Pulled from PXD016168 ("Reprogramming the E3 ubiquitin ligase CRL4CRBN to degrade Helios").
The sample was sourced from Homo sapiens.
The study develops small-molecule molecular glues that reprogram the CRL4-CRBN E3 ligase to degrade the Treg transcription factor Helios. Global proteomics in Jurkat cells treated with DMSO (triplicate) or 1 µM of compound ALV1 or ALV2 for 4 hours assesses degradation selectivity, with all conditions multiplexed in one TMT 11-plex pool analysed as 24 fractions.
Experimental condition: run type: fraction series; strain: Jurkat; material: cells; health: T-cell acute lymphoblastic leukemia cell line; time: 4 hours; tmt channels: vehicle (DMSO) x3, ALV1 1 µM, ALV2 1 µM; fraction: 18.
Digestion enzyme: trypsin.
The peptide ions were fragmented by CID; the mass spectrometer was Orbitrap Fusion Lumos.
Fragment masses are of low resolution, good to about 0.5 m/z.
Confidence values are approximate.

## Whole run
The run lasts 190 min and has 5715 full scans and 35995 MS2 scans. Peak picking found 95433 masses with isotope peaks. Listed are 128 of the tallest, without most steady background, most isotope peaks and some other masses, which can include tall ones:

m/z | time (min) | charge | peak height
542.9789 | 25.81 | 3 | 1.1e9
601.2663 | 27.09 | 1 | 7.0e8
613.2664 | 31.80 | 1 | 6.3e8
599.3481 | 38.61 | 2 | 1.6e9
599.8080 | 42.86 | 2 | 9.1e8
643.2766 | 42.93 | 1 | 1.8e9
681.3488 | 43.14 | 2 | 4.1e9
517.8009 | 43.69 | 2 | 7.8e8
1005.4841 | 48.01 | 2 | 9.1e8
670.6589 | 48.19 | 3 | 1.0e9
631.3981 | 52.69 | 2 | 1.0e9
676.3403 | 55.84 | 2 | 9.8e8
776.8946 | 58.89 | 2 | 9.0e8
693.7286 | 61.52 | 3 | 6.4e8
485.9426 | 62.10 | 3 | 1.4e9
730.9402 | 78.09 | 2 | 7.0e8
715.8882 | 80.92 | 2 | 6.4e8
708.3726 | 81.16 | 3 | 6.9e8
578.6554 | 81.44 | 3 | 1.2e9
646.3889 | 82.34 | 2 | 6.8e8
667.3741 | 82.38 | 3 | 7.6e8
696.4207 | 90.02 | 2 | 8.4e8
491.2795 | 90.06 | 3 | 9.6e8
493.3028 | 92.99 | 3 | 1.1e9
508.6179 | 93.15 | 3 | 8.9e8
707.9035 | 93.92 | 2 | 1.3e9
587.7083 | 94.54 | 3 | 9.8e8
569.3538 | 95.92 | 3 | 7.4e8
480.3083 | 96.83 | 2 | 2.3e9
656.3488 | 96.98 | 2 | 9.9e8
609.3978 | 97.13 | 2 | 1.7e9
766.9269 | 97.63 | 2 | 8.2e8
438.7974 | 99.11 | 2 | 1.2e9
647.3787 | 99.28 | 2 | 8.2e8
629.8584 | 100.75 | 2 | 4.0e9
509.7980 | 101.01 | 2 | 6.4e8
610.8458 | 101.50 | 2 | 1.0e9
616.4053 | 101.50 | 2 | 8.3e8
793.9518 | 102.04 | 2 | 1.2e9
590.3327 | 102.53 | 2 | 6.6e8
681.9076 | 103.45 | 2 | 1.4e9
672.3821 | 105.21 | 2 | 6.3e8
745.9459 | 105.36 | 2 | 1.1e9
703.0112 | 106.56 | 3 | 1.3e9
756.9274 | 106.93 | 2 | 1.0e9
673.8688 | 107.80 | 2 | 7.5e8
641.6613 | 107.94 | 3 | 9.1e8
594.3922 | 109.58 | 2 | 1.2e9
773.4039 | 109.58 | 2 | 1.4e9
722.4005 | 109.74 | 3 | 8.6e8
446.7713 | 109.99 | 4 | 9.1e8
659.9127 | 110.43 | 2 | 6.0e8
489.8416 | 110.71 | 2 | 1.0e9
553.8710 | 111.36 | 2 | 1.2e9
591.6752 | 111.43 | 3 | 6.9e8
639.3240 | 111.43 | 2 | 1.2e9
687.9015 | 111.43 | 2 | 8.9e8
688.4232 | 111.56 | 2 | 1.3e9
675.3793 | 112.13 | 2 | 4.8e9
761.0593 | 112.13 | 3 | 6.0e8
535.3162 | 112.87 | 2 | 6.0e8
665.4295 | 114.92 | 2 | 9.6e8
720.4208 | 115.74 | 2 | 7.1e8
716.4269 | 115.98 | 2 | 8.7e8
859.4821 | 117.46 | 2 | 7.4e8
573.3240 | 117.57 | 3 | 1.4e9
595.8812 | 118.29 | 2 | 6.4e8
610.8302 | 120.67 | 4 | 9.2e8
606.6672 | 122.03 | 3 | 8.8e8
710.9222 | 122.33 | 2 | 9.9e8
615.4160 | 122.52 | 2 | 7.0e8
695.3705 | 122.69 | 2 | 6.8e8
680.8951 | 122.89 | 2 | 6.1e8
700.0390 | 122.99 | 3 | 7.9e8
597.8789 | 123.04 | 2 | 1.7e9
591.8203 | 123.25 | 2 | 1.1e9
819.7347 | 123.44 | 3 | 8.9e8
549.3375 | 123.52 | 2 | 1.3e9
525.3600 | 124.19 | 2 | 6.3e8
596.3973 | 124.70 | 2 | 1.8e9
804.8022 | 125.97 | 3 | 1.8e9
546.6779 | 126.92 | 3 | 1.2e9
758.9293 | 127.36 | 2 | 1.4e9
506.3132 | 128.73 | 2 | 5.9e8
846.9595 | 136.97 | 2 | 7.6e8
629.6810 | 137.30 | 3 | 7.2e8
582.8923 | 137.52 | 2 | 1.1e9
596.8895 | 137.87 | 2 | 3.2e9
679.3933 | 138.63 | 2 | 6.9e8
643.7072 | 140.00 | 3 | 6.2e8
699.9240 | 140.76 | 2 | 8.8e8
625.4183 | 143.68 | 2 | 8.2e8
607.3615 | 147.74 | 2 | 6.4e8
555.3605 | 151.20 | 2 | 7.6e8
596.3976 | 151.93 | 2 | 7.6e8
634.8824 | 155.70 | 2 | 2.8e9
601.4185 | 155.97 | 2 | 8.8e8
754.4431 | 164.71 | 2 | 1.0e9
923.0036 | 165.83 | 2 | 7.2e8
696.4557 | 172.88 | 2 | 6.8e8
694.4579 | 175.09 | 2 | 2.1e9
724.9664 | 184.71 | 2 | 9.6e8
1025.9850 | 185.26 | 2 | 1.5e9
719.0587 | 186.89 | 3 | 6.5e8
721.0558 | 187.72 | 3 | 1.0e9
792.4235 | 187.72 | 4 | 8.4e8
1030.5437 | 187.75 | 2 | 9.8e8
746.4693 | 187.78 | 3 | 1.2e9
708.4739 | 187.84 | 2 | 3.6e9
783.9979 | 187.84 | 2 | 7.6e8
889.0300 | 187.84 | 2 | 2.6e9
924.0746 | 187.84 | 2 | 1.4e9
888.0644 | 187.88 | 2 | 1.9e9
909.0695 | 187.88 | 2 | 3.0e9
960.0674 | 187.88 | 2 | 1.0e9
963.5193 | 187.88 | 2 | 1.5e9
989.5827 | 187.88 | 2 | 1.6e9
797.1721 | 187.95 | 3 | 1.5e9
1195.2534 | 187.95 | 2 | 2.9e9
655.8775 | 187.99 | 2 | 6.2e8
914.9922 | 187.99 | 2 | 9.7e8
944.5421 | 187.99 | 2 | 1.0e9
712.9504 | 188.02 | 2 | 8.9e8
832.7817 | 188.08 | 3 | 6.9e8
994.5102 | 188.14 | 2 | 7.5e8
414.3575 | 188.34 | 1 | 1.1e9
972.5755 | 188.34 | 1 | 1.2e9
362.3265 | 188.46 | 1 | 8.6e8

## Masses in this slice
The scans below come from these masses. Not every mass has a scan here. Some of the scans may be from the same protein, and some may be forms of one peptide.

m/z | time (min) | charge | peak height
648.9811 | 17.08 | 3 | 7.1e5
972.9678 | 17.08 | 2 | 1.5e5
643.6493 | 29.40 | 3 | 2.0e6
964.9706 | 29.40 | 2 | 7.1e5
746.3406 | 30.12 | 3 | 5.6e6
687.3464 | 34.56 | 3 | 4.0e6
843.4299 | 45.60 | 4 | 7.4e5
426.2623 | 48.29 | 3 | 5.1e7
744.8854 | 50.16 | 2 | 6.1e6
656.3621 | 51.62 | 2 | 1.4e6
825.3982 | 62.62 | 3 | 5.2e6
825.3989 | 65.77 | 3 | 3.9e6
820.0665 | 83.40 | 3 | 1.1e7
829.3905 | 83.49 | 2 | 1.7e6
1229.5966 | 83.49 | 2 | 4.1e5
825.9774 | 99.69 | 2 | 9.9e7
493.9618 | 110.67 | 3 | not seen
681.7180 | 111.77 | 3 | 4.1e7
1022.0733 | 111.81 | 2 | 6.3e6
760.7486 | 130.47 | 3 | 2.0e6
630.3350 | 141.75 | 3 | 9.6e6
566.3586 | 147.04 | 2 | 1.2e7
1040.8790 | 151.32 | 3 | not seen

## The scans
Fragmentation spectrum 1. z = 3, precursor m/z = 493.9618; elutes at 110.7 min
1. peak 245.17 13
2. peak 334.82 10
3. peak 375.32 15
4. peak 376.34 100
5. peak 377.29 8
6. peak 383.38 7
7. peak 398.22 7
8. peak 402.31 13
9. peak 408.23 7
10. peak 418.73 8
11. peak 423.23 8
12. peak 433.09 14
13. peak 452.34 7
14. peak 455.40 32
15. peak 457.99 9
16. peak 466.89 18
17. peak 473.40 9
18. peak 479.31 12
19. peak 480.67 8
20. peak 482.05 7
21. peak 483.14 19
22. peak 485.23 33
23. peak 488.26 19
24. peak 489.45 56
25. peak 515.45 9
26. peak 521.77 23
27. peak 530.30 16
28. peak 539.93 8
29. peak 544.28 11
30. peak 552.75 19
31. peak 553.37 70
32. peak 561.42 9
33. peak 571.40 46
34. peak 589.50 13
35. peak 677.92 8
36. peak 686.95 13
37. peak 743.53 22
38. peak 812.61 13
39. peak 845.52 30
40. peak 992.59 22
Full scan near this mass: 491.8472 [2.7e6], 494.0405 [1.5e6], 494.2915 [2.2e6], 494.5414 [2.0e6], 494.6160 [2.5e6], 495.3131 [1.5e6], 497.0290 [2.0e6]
Fragment annotation:
b5++	383.38
y3	402.31
b6++	418.73
y8++	455.40
precursor-H2O+++	488.26
y4	515.45
b8++	539.93
b3-H2O	553.37
b3	571.40
b9++	589.50
y7	812.61
Peptide: (+229.16)-VELPPAELVQR (almost certain)

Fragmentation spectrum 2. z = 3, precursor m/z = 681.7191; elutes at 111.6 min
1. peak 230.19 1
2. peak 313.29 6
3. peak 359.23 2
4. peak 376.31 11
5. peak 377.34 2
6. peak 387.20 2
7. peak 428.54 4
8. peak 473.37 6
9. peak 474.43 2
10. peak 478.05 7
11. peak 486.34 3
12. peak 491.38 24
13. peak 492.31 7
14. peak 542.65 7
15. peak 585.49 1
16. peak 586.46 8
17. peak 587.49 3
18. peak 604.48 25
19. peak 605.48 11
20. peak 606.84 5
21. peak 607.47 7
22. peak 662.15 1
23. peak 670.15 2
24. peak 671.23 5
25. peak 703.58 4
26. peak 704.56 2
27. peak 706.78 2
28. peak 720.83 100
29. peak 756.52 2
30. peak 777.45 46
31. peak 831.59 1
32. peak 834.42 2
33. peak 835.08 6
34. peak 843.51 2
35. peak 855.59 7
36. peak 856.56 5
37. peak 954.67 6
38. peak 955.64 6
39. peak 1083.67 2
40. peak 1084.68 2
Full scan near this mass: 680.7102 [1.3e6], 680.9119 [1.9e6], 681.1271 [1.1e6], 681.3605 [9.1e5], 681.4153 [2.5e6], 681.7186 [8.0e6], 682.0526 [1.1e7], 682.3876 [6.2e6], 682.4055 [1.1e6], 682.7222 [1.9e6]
Fragment annotation:
b1	359.23
y1	376.31
y1 13C	377.34
y2-H2O	473.37
b7++	478.05
y2	491.38
y2 13C	492.31
y3	604.48
y3 13C	605.48
b9++	606.84
y4	703.58
y4 13C	704.56
b11++	720.83
b5	756.52
y5	831.59
b6	855.59
b7	954.67
b8	1083.67
Peptide: (+229.16)-EPTQAVVEEQVLDK(+229.16) (almost certain)

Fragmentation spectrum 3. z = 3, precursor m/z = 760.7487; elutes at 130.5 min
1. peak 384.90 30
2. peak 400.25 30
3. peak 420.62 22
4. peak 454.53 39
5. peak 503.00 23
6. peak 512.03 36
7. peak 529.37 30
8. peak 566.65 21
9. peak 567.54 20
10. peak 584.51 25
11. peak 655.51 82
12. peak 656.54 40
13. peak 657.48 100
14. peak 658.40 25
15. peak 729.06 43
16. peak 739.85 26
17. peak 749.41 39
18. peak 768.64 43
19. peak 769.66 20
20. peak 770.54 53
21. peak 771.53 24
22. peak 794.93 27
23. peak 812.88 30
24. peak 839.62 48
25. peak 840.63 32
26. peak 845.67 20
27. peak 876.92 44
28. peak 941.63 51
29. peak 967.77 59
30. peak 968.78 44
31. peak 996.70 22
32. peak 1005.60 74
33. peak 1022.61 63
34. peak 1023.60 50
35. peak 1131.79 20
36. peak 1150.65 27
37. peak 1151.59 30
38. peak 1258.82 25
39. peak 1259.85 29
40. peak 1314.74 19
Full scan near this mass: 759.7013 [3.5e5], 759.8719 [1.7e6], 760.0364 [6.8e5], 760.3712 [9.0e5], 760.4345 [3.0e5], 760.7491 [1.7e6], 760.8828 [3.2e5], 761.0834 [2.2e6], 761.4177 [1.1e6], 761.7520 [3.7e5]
Fragment annotation:
y3	400.25
y8-H2O++	503.00
y8++	512.03
y4	529.37
b3	584.51
b4	655.51
b4 13C	656.54
y10++	657.48
y5	658.40
b5	768.64
b5 13C	769.66
y6	771.53
b6	839.62
b6 13C	840.63
b13++	876.92
b7	967.77
b7 13C	968.78
y8	1022.61
y8 13C	1023.60
y9	1150.65
b9	1258.82
Peptide: (+229.16)-LLQALAQYQNHLQ(+0.98)EQPR (about even) or (+229.16)-LLQALAQYQN(+0.98)HLQEQPR (about even) or (+229.16)-LLQALAQ(+0.98)YQNHLQEQPR (less likely)

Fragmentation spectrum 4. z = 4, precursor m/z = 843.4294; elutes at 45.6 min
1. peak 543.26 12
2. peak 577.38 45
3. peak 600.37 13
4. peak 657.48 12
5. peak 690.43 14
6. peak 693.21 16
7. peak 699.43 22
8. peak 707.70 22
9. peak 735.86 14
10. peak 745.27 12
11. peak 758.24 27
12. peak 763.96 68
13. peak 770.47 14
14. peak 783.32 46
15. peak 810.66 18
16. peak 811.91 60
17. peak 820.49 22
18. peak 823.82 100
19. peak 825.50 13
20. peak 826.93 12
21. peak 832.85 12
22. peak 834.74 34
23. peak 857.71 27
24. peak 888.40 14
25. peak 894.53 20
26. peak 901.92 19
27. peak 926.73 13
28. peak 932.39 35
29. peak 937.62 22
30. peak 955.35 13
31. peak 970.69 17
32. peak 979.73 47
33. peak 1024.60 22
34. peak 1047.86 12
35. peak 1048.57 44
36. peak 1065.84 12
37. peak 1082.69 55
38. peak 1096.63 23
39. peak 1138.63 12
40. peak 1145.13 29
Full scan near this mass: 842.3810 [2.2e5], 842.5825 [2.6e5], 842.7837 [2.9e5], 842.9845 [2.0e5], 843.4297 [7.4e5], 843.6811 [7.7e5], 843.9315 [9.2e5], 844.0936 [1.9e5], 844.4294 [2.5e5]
Fragment annotation:
y3	577.38
b3	600.37
y4	690.43
b4	699.43
b11++	707.70
b19+++	745.27
y19+++	763.96
b5	770.47
b20+++	783.32
b6	857.71
b24+++	932.39
y6	937.62
y16++	979.73
y7	1024.60
b8	1082.69
y18++	1096.63
y8	1138.63
y19++	1145.13
Peptide: (+229.16)-QNQVASPQPPHPGEITNAHNSSC(+57.02)ISNK(+229.16) (almost certain)

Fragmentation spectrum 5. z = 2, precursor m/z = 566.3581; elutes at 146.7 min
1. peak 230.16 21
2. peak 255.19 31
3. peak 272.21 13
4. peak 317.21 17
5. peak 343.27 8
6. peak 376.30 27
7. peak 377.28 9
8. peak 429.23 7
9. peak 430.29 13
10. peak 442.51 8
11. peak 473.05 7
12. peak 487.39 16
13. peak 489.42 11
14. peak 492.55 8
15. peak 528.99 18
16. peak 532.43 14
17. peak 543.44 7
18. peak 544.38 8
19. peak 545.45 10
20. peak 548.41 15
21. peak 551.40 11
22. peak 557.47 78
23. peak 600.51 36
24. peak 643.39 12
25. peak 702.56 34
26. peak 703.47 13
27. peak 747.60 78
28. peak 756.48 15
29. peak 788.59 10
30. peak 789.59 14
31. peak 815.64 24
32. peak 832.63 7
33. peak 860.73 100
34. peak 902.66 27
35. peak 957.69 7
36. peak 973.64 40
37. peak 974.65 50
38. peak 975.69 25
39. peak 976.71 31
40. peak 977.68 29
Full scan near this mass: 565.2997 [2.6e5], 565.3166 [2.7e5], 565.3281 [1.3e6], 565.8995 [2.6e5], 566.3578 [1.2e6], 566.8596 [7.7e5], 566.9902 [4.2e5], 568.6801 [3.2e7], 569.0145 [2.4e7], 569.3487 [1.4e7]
Fragment annotation:
y2	272.21
b1	317.21
b2	430.29
b3	487.39
y4	532.43
precursor-H2O++	557.47
b4	600.51
y6	702.56
y6 13C	703.47
b5	747.60
y7	815.64
a6	832.63
b6	860.73
b7	957.69
Peptide: (+229.16)-SLGIFLPR (almost certain)

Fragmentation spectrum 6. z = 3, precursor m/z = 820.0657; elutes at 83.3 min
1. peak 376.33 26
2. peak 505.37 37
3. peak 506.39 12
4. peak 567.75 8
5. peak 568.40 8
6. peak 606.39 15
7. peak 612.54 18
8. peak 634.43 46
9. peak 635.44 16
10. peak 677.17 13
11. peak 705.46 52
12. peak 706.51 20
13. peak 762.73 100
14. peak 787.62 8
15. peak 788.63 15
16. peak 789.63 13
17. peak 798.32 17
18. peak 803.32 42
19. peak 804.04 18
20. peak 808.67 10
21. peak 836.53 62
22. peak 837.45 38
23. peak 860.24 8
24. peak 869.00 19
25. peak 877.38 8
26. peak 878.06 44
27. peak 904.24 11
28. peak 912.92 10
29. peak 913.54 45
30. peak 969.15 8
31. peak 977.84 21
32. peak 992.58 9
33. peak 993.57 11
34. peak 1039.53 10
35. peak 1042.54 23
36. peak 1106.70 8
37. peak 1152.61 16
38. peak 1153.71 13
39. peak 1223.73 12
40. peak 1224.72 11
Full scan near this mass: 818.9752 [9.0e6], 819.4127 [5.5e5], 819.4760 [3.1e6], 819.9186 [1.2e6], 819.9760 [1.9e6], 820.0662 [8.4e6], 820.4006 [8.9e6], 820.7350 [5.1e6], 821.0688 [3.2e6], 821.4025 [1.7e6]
Fragment annotation:
y1	376.33
y2	505.37
y2 13C	506.39
b10-H2O++	567.75
b4	606.39
b11++	612.54
y3	634.43
y3 13C	635.44
b12++	677.17
y4	705.46
y4 13C	706.51
b14++	762.73
y5	836.53
y5 13C	837.45
b17-H2O++	904.24
b17++	912.92
b18++	977.84
y7	992.58
b9	1039.53
y8	1106.70
b10	1152.61
b10 13C	1153.71
b11	1223.73
b11 13C	1224.72
Peptide: (+229.16)-SSAMSSDGSLAENGVMAEEK(+229.16) (almost certain)

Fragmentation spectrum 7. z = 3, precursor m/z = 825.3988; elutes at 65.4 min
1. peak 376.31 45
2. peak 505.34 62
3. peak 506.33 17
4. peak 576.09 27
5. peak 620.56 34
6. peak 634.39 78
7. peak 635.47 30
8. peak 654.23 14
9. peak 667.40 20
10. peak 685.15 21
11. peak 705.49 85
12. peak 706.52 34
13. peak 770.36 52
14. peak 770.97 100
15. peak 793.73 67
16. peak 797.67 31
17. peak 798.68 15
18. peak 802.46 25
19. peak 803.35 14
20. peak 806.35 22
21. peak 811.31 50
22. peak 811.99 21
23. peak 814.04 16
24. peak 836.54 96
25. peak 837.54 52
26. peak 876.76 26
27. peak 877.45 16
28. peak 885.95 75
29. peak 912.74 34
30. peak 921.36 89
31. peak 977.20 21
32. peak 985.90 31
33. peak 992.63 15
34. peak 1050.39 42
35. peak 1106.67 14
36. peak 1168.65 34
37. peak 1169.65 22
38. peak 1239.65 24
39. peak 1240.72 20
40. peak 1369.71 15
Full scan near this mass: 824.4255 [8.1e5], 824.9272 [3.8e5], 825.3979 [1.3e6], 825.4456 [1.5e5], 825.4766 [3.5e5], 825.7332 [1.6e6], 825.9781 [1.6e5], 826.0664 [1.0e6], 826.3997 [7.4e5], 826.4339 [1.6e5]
Against scan 6, the neutral mass is about 16.00 Da heavier. The peaks in common include scan 6's y1, y2, y3, y4, y5, y7 and y8. Shifted by that mass, divided by the ion's charge: that scan's b10 to 1168.65, b11 to 1239.65, b11++ to 620.56, b12++ to 685.15, b14++ to 770.36.
Fragment annotation:
y1	376.31
y2	505.34
y2 13C	506.33
b10-H2O++	576.09
b11++	620.56
y3	634.39
y3 13C	635.47
y10++	654.23
b12++	685.15
y4	705.49
y4 13C	706.52
b14++	770.36
y5	836.54
y5 13C	837.54
b16-H2O++	876.76
b17++	921.36
b18++	985.90
y7	992.63
b19++	1050.39
y8	1106.67
b10	1168.65
b10 13C	1169.65
b11	1239.65
b11 13C	1240.72
Peptide: (+229.16)-SSAM(+15.99)SSDGSLAENGVMAEEK(+229.16) (highly likely)

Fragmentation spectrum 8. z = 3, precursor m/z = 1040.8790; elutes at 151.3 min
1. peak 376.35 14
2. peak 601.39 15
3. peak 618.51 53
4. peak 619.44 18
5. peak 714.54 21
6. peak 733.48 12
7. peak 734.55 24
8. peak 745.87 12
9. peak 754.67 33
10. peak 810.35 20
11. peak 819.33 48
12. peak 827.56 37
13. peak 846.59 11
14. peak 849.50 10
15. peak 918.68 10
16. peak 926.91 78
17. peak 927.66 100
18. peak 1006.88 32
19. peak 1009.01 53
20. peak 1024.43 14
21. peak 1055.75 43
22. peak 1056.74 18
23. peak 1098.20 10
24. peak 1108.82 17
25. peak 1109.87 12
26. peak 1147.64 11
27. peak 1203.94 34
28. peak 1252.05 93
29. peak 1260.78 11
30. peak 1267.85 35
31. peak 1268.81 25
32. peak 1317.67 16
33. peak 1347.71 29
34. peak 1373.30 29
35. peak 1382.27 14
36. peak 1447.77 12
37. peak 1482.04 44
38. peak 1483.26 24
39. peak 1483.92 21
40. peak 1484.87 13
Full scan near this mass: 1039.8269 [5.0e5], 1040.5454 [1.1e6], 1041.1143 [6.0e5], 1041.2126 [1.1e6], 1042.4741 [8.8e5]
Fragment annotation:
y1	376.35
b3	601.39
y3	618.51
y3 13C	619.44
b4	714.54
y4	733.48
y11++	819.33
b5	827.56
y5	846.59
y13-H2O++	918.68
y13++	927.66
b15++	1006.88
b7	1055.75
b7 13C	1056.74
y16++	1098.20
y7	1108.82
y7 13C	1109.87
y17++	1147.64
b19++ or y19-H2O++	1252.05
y19++	1260.78
b9	1267.85
b9 13C	1268.81
y20++	1317.67
b21++ or y21-H2O++	1373.30
y21++	1382.27
b11	1483.92
b11 13C	1484.87
Peptide: (+229.16)-QENILVEPDTDEQ(+0.98)RDYVIDLEK(+229.16) (highly likely)

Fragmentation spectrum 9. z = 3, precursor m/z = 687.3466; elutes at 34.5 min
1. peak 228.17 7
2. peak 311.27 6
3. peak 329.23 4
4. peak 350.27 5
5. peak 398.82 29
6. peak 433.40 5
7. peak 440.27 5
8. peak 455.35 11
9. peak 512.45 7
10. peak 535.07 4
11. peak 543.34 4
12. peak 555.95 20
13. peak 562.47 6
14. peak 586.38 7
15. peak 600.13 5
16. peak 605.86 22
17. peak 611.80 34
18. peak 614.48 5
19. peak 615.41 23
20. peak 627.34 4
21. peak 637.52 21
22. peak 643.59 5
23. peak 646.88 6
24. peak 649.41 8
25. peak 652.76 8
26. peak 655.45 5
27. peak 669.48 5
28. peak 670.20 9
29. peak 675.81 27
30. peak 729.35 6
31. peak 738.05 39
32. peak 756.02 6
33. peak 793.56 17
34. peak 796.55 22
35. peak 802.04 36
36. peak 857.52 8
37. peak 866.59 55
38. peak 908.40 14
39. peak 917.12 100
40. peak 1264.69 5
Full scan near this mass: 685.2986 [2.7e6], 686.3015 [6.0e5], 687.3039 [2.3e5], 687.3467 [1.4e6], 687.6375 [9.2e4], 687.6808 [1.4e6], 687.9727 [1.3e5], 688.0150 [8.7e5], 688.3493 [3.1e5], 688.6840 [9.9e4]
Fragment annotation:
b2	228.17
b3-H2O	311.27
b3	329.23
y4++	350.27
y5++	398.82
y2	433.40
b4-H2O	440.27
y6++	455.35
y7++	512.45
y12+++	535.07
y8++	555.95
y3	562.47
b5	586.38
y14-H2O+++	605.86
y14+++	611.80
y9++	637.52
y15+++	649.41
y11++	738.05
y5	796.55
y12++	802.04
y13-H2O++	857.52
y13++	866.59
y14-H2O++ or y14-NH3++	908.40
y14++	917.12
b11	1264.69
Peptide: NLTEQNSYSNIPHEGK(+229.16) (almost certain)

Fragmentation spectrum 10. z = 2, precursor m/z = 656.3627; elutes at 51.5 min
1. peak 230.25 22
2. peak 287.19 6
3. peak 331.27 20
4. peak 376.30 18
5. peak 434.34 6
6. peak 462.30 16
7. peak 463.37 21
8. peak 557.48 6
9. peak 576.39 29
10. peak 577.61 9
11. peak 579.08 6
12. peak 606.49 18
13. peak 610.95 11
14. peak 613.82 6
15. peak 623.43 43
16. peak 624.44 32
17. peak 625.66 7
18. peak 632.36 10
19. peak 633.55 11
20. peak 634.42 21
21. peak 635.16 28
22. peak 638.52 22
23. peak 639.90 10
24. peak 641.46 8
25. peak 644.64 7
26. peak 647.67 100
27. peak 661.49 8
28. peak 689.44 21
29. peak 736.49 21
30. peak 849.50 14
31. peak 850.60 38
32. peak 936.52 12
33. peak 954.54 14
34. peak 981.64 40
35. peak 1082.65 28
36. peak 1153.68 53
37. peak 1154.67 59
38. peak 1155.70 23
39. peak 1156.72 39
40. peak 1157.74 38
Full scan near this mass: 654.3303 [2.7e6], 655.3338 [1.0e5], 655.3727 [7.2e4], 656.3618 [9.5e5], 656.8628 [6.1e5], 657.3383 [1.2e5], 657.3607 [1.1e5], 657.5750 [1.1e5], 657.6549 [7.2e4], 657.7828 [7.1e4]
Fragment annotation:
b1	331.27
y1	376.30
a2	434.34
b2	462.30
y2	463.37
b3	576.39
y3	623.43
precursor-H2O++	647.67
a4	661.49
b4	689.44
y4	736.49
b5	849.50
y5	850.60
b6	936.52
y6	981.64
Peptide: (+229.16)-TMNLC(+57.02)SK(+229.16) (almost certain)

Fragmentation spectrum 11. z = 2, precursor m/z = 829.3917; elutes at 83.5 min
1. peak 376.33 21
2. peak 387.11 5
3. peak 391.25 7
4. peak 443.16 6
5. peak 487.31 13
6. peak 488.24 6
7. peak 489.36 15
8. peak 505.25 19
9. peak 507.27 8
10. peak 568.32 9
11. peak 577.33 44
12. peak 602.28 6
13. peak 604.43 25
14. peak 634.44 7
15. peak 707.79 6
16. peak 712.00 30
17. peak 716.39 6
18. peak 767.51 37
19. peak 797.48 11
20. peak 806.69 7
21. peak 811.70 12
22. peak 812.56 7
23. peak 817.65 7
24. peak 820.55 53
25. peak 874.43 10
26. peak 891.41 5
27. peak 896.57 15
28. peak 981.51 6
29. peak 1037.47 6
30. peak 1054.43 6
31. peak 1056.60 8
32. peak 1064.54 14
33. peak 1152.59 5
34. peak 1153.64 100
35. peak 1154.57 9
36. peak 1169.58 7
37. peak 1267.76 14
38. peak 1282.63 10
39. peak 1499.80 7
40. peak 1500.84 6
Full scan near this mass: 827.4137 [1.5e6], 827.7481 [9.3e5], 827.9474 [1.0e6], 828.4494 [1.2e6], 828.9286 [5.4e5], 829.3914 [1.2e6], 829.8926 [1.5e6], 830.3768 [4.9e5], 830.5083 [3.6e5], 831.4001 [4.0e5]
Fragment annotation:
y1	376.33
b3	391.25
b4-H2O	487.31
y2	489.36
b4	505.25
y7-H2O++	568.32
y7++	577.33
b5	602.28
y3	604.43
y8++	634.44
y9++	707.79
y4	767.51
precursor-H2O++	820.55
b7-NH3	874.43
b7	891.41
y5	896.57
b8-NH3	1037.47
b8	1054.43
y6	1056.60
b9-NH3	1152.59
y7	1153.64
y7 13C	1154.57
b9	1169.58
y8	1267.76
b10	1282.63
Peptide: QDFNPC(+57.02)EYDLK(+229.16) (almost certain)

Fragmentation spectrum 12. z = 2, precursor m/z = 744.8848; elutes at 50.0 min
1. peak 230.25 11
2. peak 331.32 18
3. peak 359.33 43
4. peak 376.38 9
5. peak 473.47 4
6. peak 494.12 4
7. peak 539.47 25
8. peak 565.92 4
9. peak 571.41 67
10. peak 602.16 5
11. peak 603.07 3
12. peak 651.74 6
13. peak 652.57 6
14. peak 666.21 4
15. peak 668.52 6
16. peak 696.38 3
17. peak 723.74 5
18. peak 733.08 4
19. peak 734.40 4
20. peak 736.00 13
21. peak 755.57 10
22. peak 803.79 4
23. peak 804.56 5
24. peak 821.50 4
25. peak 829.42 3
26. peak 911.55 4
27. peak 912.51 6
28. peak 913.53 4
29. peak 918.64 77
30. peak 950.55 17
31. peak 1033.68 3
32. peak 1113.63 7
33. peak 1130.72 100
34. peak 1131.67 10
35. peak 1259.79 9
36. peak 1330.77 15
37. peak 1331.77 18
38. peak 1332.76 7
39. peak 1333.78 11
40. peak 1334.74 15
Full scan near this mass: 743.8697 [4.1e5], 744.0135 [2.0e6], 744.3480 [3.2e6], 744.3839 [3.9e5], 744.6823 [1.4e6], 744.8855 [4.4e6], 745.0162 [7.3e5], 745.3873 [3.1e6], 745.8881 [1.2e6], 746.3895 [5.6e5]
Fragment annotation:
a1	331.32
b1	359.33
y1	376.38
y2	539.47
y7++	565.92
b3	571.41
y3	668.52
b4	734.40
precursor-H2O++	736.00
y4	755.57
b5	821.50
y5	918.64
b6	950.55
y6	1033.68
y7	1130.72
y7 13C	1131.67
Peptide: (+229.16)-EPDYSEYK(+229.16) (almost certain)

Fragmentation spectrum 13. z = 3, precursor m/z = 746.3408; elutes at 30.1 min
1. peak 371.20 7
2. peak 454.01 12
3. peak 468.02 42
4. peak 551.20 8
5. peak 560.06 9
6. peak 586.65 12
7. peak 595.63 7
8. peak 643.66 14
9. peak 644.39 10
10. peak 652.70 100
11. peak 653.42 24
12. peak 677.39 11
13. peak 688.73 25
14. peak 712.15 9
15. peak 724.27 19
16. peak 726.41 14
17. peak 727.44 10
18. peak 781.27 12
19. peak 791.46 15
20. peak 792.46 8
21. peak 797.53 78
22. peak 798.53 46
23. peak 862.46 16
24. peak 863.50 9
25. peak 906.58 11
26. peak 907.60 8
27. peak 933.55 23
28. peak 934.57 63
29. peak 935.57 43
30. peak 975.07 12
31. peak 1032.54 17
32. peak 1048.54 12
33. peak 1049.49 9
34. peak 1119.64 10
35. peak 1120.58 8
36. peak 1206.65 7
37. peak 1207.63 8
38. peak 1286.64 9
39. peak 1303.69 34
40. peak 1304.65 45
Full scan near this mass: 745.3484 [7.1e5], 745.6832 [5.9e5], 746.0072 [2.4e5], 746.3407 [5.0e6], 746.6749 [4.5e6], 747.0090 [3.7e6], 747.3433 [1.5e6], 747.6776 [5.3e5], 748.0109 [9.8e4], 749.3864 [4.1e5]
Fragment annotation:
b6++	468.02
b8++	560.06
b9-H2O++	586.65
b9++	595.63
y13++ or b10++	652.70
y6	677.39
b11++	688.73
y14-H2O++	712.15
b12++	724.27
b4	726.41
b13++	781.27
y7	791.46
b5	797.53
b5 13C	798.53
y8	862.46
y8 13C	863.50
a6	906.58
y9	933.55
b6	934.57
b6 13C	935.57
y10	1048.54
y10 13C	1049.49
y11	1119.64
y11 13C	1120.58
y12	1206.65
y13-NH3 or b10-H2O	1286.64
y13	1303.69
b10	1304.65
Peptide: (+229.16)-DFYAAHPSADAANGSNEDR (almost certain)

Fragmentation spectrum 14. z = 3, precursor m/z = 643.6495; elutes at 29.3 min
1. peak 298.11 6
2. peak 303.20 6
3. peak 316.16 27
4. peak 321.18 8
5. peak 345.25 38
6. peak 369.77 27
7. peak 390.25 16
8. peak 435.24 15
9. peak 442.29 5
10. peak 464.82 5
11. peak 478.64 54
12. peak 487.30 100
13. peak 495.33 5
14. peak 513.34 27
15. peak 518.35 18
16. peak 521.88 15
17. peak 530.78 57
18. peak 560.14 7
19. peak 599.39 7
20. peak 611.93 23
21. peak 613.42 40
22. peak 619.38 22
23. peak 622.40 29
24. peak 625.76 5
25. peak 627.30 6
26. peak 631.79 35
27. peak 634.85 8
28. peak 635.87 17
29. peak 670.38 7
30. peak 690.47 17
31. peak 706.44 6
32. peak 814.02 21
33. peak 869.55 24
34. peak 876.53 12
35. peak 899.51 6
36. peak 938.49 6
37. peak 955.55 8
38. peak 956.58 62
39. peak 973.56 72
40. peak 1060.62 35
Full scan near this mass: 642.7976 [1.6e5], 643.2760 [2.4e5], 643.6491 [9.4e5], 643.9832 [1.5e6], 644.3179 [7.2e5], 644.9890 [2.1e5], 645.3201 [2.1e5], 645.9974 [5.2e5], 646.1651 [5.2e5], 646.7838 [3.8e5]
Fragment annotation:
y3	303.20
b1	345.25
b5++	369.77
y4	390.25
b2	442.29
y10++	487.30
b3-H2O	495.33
b3	513.34
y5	518.35
y11-H2O++	521.88
y11++	530.78
a4	613.42
y6	619.38
y13-H2O++	635.87
y7	690.47
b12++	706.44
b14++	814.02
b6	869.55
y9	876.53
b7-H2O	938.49
y10-H2O	955.55
b7	956.58
y10	973.56
y11	1060.62
Peptide: (+229.16)-DPAQPMSPGEATQSGAR (almost certain)

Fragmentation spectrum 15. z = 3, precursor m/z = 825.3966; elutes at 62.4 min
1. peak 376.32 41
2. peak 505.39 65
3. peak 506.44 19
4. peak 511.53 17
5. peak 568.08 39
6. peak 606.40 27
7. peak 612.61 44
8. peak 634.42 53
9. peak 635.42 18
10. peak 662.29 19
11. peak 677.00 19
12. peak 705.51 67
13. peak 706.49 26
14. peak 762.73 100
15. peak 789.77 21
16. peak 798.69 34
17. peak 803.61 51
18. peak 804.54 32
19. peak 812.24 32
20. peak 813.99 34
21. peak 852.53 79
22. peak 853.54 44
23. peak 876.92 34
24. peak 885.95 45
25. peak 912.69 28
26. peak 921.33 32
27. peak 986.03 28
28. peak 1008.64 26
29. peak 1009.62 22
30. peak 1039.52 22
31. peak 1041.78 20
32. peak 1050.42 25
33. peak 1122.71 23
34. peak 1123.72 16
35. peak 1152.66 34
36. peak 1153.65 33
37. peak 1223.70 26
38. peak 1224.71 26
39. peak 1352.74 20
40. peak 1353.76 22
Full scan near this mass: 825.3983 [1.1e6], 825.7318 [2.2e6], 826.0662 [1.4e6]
Same precursor as scan 7, but 3 min earlier. A modification may sit on another residue here, which would move the fragments between the two sites. Recurring here: that scan's b17++, b19++, y1, y2, y3 and y4.
Fragment annotation:
y1	376.32
y2	505.39
y2 13C	506.44
b10-H2O++	568.08
b4	606.40
b11++	612.61
y3	634.42
y3 13C	635.42
y10++	662.29
b12++	677.00
y4	705.51
y4 13C	706.49
b14++	762.73
b15++	812.24
y5	852.53
y5 13C	853.54
b17++	921.33
y7	1008.64
b9	1039.52
b19++	1050.42
y8	1122.71
y8 13C	1123.72
b10	1152.66
b11	1223.70
b12	1352.74
Peptide: (+229.16)-SSAMSSDGSLAENGVM(+15.99)AEEK(+229.16) (almost certain)

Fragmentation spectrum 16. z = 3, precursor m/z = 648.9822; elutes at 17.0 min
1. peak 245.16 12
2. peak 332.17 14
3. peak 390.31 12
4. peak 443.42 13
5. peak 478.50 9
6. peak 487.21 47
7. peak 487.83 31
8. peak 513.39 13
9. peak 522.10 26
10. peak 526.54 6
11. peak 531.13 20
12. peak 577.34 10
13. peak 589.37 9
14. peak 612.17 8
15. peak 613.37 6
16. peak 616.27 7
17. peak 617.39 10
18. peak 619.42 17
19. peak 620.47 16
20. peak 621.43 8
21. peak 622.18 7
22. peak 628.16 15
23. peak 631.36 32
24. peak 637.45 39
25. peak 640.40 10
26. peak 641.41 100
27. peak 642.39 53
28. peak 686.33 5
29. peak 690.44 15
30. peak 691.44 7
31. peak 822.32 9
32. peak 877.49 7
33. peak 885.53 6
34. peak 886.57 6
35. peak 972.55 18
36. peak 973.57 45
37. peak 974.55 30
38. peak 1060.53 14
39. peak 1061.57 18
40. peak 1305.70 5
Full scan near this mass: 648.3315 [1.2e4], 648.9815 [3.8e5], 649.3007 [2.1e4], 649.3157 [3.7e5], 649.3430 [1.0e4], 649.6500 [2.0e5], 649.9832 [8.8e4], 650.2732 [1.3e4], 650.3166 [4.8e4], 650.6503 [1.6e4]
Relative to scan 14, the neutral mass is about 16.00 Da heavier. Recurring here: that scan's b3, y4, y6, y7, y10, y10++, y11 and y11++. Moved by the same mass, divided by the ion's charge: that scan's b6 to 885.53, b7 to 972.55, b14++ to 822.32.
Fragment annotation:
y4	390.31
b6++	443.42
y10-H2O++	478.50
y10++	487.21
b3	513.39
b8-H2O++	526.54
y11++	531.13
y6	619.42
b10++	628.16
b4	641.41
b4 13C	642.39
y7	690.44
y7 13C	691.44
b14++	822.32
b6	885.53
b7	972.55
y10	973.57
y10 13C	974.55
y11	1060.53
Peptide: (+229.16)-DPAQPM(+15.99)SPGEATQSGAR (highly likely)

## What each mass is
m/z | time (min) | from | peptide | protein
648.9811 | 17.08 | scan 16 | (+229.16)-DPAQPM(+15.99)SPGEATQSGAR | MYBBP1A
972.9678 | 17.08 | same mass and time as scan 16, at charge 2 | (+229.16)-DPAQPM(+15.99)SPGEATQSGAR | MYBBP1A
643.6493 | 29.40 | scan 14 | (+229.16)-DPAQPMSPGEATQSGAR | MYBBP1A
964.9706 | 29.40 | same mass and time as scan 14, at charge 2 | (+229.16)-DPAQPMSPGEATQSGAR | MYBBP1A
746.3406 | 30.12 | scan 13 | (+229.16)-DFYAAHPSADAANGSNEDR | BMI1
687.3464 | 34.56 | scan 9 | NLTEQNSYSNIPHEGK(+229.16) | FAM120A (or a close relative)
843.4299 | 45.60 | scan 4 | (+229.16)-QNQVASPQPPHPGEITNAHNSSC(+57.02)ISNK(+229.16) | SUGP1
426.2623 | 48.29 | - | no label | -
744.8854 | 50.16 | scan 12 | (+229.16)-EPDYSEYK(+229.16) | SUGP1
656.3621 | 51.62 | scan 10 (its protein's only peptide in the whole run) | (+229.16)-TMNLC(+57.02)SK(+229.16) | ZFAND3 (rests on one peptide)
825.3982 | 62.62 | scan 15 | (+229.16)-SSAMSSDGSLAENGVM(+15.99)AEEK(+229.16) | FAM120A
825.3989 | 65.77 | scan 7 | (+229.16)-SSAM(+15.99)SSDGSLAENGVMAEEK(+229.16) | FAM120A
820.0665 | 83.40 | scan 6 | (+229.16)-SSAMSSDGSLAENGVMAEEK(+229.16) | FAM120A
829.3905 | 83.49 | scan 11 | QDFNPC(+57.02)EYDLK(+229.16) | ASPSCR1
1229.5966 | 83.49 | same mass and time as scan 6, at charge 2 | (+229.16)-SSAMSSDGSLAENGVMAEEK(+229.16) | FAM120A
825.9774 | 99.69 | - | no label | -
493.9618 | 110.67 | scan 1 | (+229.16)-VELPPAELVQR | SUGP1
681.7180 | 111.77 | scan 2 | (+229.16)-EPTQAVVEEQVLDK(+229.16) | EPB41L2
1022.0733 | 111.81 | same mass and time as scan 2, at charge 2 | (+229.16)-EPTQAVVEEQVLDK(+229.16) | EPB41L2
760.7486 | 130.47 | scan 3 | (+229.16)-LLQALAQYQNHLQ(+0.98)EQPR (site uncertain) | MYBBP1A
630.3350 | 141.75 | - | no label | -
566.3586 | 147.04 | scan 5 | (+229.16)-SLGIFLPR | KNL1
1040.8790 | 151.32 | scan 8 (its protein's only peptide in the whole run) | (+229.16)-QENILVEPDTDEQ(+0.98)RDYVIDLEK(+229.16) | GINS4 (rests on one peptide)

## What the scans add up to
- Scans 1, 4 and 12: 3 peptides of SURP and G-patch domain-containing protein 1 (SUGP1, Q8IWZ8). These scans cover residues 56-82, 394-404 and 549-556 of its 645 residues.
- Scans 3, 14 and 16: 2 peptides of Myb-binding protein 1A (MYBBP1A, Q9BQG0). These scans cover residues 5-21 and 162-178 of its 1328 residues.
- Scans 6, 7, 9 and 15: 2 peptides of Constitutive coactivator of PPAR-gamma-like protein 1 (FAM120A, Q9NZB2). These scans cover residues 411-426 and 1040-1059 of its 1118 residues. 1 of the peptides could also come from a close relative.